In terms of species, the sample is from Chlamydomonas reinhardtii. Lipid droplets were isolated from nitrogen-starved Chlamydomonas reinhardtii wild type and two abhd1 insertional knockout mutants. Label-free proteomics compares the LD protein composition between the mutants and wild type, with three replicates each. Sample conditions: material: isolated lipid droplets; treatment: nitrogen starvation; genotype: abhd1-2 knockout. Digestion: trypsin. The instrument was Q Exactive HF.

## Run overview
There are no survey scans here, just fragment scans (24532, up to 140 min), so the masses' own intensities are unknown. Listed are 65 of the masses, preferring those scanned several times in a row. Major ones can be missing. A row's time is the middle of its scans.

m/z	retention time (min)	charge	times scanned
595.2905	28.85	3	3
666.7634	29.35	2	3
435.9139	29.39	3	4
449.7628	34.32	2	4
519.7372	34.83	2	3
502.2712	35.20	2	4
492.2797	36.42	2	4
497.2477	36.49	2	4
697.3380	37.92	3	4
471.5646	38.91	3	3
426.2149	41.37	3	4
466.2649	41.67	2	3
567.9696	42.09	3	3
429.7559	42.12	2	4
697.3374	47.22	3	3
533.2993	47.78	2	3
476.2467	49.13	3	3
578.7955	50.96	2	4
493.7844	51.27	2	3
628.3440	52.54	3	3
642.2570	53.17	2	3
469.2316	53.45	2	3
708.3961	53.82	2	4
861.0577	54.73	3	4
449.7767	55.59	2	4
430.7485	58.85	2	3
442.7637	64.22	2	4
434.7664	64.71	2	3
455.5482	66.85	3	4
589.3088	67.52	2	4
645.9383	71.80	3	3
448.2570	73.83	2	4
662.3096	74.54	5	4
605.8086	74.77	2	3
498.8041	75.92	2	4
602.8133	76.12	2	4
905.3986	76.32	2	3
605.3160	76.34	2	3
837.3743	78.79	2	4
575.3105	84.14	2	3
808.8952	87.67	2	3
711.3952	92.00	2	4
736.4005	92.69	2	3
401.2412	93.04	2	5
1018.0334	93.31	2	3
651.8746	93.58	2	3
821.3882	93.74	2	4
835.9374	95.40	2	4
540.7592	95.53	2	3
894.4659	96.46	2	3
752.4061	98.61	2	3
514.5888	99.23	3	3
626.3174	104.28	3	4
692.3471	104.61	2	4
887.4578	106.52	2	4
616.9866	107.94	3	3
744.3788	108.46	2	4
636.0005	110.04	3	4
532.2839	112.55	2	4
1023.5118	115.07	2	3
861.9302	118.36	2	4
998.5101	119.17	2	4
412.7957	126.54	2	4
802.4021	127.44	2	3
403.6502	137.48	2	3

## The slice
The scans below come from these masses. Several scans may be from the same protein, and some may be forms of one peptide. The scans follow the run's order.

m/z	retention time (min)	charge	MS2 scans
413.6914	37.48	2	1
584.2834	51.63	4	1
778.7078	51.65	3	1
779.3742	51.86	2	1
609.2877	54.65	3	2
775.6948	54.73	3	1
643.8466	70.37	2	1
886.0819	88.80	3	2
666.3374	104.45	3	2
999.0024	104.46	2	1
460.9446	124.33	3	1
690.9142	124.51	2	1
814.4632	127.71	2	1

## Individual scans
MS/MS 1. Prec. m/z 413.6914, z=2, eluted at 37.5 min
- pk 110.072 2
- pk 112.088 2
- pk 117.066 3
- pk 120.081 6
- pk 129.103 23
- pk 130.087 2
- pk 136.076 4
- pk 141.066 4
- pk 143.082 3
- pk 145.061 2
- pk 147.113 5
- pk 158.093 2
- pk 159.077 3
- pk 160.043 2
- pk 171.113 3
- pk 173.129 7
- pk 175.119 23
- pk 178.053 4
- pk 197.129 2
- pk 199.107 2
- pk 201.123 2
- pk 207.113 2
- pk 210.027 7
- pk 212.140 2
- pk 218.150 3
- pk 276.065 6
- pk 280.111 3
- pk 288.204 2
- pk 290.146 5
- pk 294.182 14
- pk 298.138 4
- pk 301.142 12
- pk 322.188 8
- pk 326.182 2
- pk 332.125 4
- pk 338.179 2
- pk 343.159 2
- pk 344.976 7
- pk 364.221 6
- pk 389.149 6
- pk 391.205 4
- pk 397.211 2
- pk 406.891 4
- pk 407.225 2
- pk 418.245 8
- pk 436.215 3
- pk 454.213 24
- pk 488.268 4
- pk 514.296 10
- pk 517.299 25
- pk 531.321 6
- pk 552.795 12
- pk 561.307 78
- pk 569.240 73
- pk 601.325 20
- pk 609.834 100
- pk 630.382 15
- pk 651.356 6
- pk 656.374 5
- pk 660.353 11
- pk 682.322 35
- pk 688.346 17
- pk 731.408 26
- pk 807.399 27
Shortlist:
  GSLDC(cam)FK (0.99)
Peak annotations: 117.066 (a2), 120.081 (immonium F), 129.103 (y1-H2O), 130.087 (y1-NH3), 145.061 (b2), 147.113 (y1), 294.182 (y2), 389.149 (int(LDC(cam))), 454.213 (y3), 569.240 (y4), 682.322 (y5)

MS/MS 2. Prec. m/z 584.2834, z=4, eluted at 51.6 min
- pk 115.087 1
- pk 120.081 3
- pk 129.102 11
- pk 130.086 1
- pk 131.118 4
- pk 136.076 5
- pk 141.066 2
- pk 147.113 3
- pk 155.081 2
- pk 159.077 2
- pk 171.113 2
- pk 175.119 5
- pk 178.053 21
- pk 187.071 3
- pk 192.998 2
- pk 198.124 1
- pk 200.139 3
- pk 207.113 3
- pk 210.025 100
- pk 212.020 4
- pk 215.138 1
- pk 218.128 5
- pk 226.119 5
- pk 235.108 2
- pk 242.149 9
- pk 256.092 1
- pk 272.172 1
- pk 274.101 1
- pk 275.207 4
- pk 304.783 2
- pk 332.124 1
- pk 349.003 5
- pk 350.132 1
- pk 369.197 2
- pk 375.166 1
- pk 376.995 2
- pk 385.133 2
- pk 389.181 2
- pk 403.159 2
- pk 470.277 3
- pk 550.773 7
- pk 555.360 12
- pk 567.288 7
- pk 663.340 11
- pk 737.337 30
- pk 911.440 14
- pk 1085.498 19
Shortlist:
  LQADSFAKPQYSSTM(ox)DC(cam)LKK (0.90)
Peak annotations: 120.081 (immonium F), 129.102 (y1-H2O), 130.086 (y1-NH3), 136.076 (immonium Y), 147.113 (y1), 242.149 (b2), 256.092 (int(ADS-H2O)), 274.101 (int(ADS)), 275.207 (y2), 332.124 (int(DSF-H2O)), 350.132 (int(DSF)), 389.181 (int(PQY)), 663.340 (y5), 737.337 (y12^2), 911.440 (y7), 1085.498 (y9)

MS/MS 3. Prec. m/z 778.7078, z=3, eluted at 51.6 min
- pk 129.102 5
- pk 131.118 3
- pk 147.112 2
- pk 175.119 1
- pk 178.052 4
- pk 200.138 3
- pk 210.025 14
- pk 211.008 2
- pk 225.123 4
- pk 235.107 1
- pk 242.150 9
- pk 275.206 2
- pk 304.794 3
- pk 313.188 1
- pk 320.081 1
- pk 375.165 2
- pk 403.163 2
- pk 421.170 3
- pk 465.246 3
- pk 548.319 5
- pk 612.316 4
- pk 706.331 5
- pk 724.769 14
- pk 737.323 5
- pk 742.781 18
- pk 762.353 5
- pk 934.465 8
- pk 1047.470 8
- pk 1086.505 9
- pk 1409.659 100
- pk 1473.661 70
The same neutral mass as scan 2, at another charge and at about the same time. Recurring here: that scan's b2, y1 and y2.
Shortlist:
  LQADSFAKPQYSSTM(ox)DC(cam)LKK (0.90)
Peak annotations: 129.102 (y1-H2O), 147.112 (y1), 225.123 (b2-NH3), 242.150 (b2), 275.206 (y2), 313.188 (b3), 421.170 (int(ADSF)), 548.319 (y4), 934.465 (y8-CH4SO), 1409.659 (y12-CH4SO), 1473.661 (y12)

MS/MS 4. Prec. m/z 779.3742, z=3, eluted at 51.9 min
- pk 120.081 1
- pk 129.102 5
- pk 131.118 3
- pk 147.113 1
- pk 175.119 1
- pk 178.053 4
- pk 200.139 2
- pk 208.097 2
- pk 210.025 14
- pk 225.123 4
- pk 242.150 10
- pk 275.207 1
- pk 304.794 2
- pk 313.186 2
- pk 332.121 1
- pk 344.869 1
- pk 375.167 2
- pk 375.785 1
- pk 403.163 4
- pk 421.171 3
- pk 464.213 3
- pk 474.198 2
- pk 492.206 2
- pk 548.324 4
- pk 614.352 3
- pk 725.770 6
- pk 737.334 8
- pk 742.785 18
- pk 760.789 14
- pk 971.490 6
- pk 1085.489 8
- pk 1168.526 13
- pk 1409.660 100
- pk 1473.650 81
Shortlist:
  LQADSFAKPQYSSTM(ox)DC(cam)LKK as its M+2 isotope (0.90)
Peak annotations: 120.081 (immonium F), 129.102 (y1-H2O), 147.113 (y1), 225.123 (b2-NH3), 242.150 (b2), 275.207 (y2), 313.186 (b3), 421.171 (int(ADSF)), 548.324 (y4), 737.334 (y12^2), 1085.489 (y9), 1409.660 (y12-CH4SO), 1473.650 (y12)

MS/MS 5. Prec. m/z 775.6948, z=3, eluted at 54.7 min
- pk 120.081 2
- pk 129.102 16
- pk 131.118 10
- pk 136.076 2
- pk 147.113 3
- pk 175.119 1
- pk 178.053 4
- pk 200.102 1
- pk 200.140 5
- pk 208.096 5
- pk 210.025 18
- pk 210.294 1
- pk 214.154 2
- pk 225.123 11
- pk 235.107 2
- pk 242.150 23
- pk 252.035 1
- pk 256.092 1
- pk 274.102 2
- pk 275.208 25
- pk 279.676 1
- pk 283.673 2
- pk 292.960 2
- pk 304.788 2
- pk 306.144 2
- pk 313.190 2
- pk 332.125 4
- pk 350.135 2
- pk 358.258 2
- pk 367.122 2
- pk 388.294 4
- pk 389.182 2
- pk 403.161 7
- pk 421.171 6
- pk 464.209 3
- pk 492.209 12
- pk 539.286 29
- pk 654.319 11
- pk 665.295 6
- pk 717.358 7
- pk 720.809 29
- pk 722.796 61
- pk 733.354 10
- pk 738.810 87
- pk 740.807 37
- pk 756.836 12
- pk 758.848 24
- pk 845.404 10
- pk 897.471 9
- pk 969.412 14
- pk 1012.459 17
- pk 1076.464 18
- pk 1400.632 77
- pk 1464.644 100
Compared with scan 3, this peptide measures about 9.04 Da lighter. Recurring here: that scan's b2, b3, y1 and y2. Moved by the same mass: that scan's y4 to 539.286, y12 to 1464.644.
Shortlist:
  LQADSFAKPQYSSTM(ox)DC(triox)LKK (0.90)
Peak annotations: 120.081 (immonium F), 129.102 (y1-H2O), 136.076 (immonium Y), 147.113 (y1), 214.154 (a2), 225.123 (b2-NH3), 242.150 (b2), 256.092 (int(ADS-H2O)), 274.102 (int(ADS)), 275.208 (y2), 306.144 (int(SFA)), 313.190 (b3), 332.125 (int(DSF-H2O)), 350.135 (int(DSF)), 388.294 (y3), 389.182 (int(PQY)), 421.171 (int(ADSF)), 539.286 (y4), 654.319 (y5), 733.354 (b7), 969.412 (b17^2), 1012.459 (y9-CH4SO), 1076.464 (y9), 1464.644 (y12)

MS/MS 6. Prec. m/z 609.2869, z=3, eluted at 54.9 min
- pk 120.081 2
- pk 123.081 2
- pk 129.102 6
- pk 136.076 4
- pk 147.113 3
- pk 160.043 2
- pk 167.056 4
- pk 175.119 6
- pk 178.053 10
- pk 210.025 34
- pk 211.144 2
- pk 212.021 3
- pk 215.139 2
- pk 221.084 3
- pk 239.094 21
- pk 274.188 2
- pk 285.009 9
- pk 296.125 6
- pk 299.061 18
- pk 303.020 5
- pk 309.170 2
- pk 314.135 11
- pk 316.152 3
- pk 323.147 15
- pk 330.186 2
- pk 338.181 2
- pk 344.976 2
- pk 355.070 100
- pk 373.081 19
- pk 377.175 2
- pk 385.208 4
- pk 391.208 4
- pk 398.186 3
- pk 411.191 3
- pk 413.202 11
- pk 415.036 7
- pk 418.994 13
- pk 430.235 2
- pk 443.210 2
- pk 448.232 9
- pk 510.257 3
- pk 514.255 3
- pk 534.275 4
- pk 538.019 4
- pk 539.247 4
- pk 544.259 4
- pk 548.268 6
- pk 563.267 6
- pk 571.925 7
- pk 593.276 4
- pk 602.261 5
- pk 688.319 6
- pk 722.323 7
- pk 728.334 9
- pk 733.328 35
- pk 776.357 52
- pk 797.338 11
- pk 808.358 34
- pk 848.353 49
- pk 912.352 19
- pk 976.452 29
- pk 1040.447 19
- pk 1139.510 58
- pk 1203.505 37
Shortlist:
  LPPSEVYKDSM(ox)DC(cam)IR (0.99)
Peak annotations: 136.076 (immonium Y), 175.119 (y1), 211.144 (b2), 448.232 (y3), 563.267 (y4), 602.261 (y9^2), 733.328 (y6-CH4SO), 776.357 (y13-CH4SO^2), 797.338 (y6), 808.358 (y13^2), 848.353 (y7-CH4SO), 912.352 (y7), 976.452 (y8-CH4SO), 1040.447 (y8), 1139.510 (y9-CH4SO), 1203.505 (y9)

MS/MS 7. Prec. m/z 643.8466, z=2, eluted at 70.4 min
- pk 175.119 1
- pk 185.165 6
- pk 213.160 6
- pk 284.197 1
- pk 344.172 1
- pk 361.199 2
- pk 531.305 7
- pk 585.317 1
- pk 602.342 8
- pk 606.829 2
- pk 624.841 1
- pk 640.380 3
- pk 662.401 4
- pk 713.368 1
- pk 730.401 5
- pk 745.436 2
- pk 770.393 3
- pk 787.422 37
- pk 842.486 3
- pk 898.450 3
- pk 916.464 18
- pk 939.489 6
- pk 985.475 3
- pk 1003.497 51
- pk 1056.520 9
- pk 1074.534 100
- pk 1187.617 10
Shortlist:
  VLASEGQAGLWR (0.50)
  VIASEGQAGLWR (0.50)
Leucine and isoleucine cannot be told apart here.
Peak annotations for the first candidate: 175.119 (y1), 185.165 (a2), 213.160 (b2), 284.197 (b3), 344.172 (y2-NH3), 361.199 (y2), 531.305 (y4), 585.317 (y5-NH3), 602.342 (y5), 713.368 (y6-NH3), 730.401 (y6), 770.393 (y7-NH3), 787.422 (y7), 898.450 (y8-H2O), 916.464 (y8), 1003.497 (y9), 1056.520 (y10-H2O), 1074.534 (y10), 1187.617 (y11)

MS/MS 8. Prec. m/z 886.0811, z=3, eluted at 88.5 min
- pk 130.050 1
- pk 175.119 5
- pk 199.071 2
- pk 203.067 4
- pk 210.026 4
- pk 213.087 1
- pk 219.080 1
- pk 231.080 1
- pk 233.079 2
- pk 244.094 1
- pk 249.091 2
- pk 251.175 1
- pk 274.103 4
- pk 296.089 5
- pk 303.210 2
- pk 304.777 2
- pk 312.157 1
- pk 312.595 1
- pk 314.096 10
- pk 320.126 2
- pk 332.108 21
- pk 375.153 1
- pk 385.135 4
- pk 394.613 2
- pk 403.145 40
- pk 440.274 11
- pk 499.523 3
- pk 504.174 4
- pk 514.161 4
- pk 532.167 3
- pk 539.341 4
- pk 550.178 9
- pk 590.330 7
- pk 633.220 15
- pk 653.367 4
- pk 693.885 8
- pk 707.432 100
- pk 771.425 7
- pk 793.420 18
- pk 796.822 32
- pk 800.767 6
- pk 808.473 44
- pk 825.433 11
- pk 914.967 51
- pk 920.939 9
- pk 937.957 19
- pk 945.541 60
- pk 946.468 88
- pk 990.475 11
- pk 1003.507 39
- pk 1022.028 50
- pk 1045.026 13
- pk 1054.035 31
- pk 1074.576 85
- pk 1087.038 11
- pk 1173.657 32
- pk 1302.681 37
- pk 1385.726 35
Shortlist:
  (ac)-SSDAM(ox)TINESLM(ox)EVEHTPAVHKR (0.99)
Peak annotations: 130.050 (b1), 175.119 (y1), 199.071 (b2-H2O), 203.067 (int(SD)), 219.080 (int(AM(ox))), 231.080 (int(M(ox)T-H2O)), 244.094 (int(NE)), 249.091 (int(M(ox)T)), 274.103 (int(SDA)), 303.210 (y2), 314.096 (b3-H2O), 320.126 (int(AM(ox)T)), 332.108 (b3), 375.153 (a4), 385.135 (b4-H2O), 403.145 (b4), 440.274 (y3), 532.167 (b5-H2O), 539.341 (y4), 550.178 (b5), 633.220 (b6-H2O), 707.432 (y6), 793.420 (y14-CH4SO^2), 808.473 (y7), 825.433 (y14^2), 937.957 (y16-H2O^2), 945.541 (y8), 1003.507 (y17^2), 1022.028 (y18-CH4SO^2), 1045.026 (y18-H2O^2), 1054.035 (y18^2), 1074.576 (y9), 1173.657 (y10), 1302.681 (y11), 1385.726 (y12-CH4SO)

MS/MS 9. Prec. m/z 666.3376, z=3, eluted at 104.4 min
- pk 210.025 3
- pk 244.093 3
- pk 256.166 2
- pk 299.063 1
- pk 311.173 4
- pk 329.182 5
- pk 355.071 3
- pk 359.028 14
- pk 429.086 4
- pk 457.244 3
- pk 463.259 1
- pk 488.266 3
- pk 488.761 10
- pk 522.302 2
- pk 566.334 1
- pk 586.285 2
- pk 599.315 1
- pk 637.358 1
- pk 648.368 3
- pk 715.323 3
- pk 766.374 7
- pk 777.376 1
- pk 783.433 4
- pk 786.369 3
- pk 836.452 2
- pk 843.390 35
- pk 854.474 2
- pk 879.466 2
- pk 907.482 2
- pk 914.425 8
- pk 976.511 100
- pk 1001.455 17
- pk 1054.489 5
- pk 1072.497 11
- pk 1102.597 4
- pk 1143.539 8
Shortlist:
  AALAGTVAAGAAASAGAEEFYK (0.99)
Peak annotations: 256.166 (b3), 329.182 (int(AGTV)), 457.244 (y3), 566.334 (b7-H2O), 586.285 (y4), 637.358 (b8-H2O), 715.323 (y5), 783.433 (b10), 786.369 (y6), 836.452 (b11-H2O), 843.390 (y7), 854.474 (b11), 914.425 (y8), 1001.455 (y9), 1054.489 (y10-H2O), 1072.497 (y10), 1143.539 (y11)

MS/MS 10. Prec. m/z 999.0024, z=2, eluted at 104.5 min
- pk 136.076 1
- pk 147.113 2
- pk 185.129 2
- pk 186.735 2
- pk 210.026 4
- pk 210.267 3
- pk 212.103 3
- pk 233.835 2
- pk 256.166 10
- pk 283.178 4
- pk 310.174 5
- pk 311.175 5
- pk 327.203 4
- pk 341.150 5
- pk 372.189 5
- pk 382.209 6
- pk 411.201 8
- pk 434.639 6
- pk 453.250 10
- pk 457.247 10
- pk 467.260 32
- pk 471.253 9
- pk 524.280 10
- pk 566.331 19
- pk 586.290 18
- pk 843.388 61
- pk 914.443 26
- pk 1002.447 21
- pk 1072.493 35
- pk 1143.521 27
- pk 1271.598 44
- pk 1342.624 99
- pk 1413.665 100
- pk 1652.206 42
The same neutral mass as scan 9, in a different charge state and at about the same time. Recurring here: that scan's b3, y3, y4, y7, y10 and y11.
Shortlist:
  AALAGTVAAGAAASAGAEEFYK (0.99)
Peak annotations: 136.076 (immonium Y), 147.113 (y1), 185.129 (int(AL)), 256.166 (b3), 310.174 (y2), 327.203 (b4), 457.247 (y3), 467.260 (b6-H2O), 566.331 (b7-H2O), 586.290 (y4), 843.388 (y7), 1072.493 (y10), 1143.521 (y11), 1271.598 (y13), 1342.624 (y14), 1413.665 (y15)

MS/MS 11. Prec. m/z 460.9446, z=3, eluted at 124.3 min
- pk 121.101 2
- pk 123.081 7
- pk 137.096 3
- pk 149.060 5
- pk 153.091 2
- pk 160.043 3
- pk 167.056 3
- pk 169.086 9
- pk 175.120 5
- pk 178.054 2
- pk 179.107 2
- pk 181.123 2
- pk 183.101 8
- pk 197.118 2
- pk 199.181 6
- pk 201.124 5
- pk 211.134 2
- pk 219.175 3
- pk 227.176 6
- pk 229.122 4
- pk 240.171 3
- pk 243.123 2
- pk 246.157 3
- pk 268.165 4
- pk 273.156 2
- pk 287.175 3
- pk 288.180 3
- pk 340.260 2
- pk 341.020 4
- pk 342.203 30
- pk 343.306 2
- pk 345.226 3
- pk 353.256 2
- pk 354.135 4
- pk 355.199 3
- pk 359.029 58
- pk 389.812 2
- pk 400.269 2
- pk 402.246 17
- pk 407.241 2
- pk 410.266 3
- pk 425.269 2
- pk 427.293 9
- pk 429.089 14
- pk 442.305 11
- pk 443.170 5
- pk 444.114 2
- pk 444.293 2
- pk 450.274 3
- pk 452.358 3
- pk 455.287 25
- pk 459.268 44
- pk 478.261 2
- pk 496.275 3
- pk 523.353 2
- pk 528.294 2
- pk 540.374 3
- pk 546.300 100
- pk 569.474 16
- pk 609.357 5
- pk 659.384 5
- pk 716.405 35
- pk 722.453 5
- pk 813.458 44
Shortlist:
  ILDILPGISGGVAR (0.99)
Peak annotations: 175.120 (y1), 199.181 (a2), 201.124 (int(IS)), 227.176 (b2), 246.157 (y2), 268.165 (int(LPG)), 342.203 (b3), 345.226 (y3), 355.199 (int(PGIS)), 402.246 (y4), 427.293 (a4), 455.287 (b4), 459.268 (y5), 528.294 (y6-H2O), 546.300 (y6), 659.384 (y7), 716.405 (y8), 722.453 (b7), 813.458 (y9)

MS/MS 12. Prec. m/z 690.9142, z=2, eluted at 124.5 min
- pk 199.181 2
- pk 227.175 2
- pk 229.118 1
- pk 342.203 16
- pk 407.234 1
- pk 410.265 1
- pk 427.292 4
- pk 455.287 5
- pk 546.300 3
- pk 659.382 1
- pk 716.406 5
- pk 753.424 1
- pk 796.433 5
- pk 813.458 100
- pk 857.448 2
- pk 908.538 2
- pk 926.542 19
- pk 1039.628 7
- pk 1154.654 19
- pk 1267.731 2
Same neutral mass as scan 11, in a different charge state and at about the same time. Recurring here: that scan's b2, b3, b4, y6, y7, y8 and y9.
Shortlist:
  ILDILPGISGGVAR (0.99)
Peak annotations: 199.181 (a2), 227.175 (b2), 229.118 (int(LD)), 342.203 (b3), 407.234 (y9^2), 427.292 (a4), 455.287 (b4), 546.300 (y6), 659.382 (y7), 716.406 (y8), 796.433 (y9-NH3), 813.458 (y9), 908.538 (y10-H2O), 926.542 (y10), 1039.628 (y11), 1154.654 (y12), 1267.731 (y13)

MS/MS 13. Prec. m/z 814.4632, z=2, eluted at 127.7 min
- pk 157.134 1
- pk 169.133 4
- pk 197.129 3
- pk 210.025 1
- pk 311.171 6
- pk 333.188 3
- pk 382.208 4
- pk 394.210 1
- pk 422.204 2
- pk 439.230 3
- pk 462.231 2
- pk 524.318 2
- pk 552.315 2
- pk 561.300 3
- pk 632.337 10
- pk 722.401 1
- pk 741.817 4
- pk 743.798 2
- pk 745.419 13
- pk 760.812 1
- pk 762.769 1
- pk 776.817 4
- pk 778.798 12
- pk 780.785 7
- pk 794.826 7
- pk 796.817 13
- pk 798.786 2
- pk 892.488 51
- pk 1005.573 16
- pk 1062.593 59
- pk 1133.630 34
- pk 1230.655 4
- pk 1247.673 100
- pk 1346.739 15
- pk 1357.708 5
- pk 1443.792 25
Shortlist:
  AIPVNAGIFLAVEGTR (0.99)
Peak annotations: 157.134 (a2), 169.133 (int(PV-CO)), 197.129 (int(PV)), 311.171 (int(PVN)), 333.188 (y3), 382.208 (int(PVNA)), 439.230 (int(PVNAG)), 462.231 (y4), 552.315 (int(PVNAGI)), 561.300 (y5), 632.337 (y6), 722.401 (y14^2), 745.419 (y7), 892.488 (y8), 1005.573 (y9), 1062.593 (y10), 1133.630 (y11), 1230.655 (y12-NH3), 1247.673 (y12), 1346.739 (y13), 1443.792 (y14)

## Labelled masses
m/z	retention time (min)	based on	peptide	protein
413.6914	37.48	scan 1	GSLDC(cam)FK	Uncharacterized protein (A8IT08)
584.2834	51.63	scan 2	LQADSFAKPQYSSTM(ox)DC(cam)LKK	Uncharacterized protein (A8IT08)
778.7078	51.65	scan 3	LQADSFAKPQYSSTM(ox)DC(cam)LKK	Uncharacterized protein (A8IT08)
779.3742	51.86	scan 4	LQADSFAKPQYSSTM(ox)DC(cam)LKK as its M+2 isotope	Uncharacterized protein (A8IT08)
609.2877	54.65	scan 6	LPPSEVYKDSM(ox)DC(cam)IR	Uncharacterized protein (A8IT08)
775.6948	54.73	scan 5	LQADSFAKPQYSSTM(ox)DC(triox)LKK	Uncharacterized protein (A8IT08)
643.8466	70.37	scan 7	VLASEGQAGLWR (I or L uncertain)	Uncharacterized protein (A8IT08)
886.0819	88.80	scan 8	(ac)-SSDAM(ox)TINESLM(ox)EVEHTPAVHKR	Uncharacterized protein (A8IT08)
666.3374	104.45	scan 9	AALAGTVAAGAAASAGAEEFYK	Uncharacterized protein (A8IT08)
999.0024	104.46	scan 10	AALAGTVAAGAAASAGAEEFYK	Uncharacterized protein (A8IT08)
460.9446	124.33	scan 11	ILDILPGISGGVAR	Uncharacterized protein (A8IT08)
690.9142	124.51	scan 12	ILDILPGISGGVAR	Uncharacterized protein (A8IT08)
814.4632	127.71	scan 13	AIPVNAGIFLAVEGTR	Uncharacterized protein (A8IT08)

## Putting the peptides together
- Scans 1, 2, 3, 4, 5, 6, 7, 8, 9, 10, 11, 12 and 13: 8 peptides of Uncharacterized protein (CHLRE_04g223300v5, A8IT08). These scans cover residues 2-38, 65-79, 164-192, 276-307 and 316-331 of its 358 residues.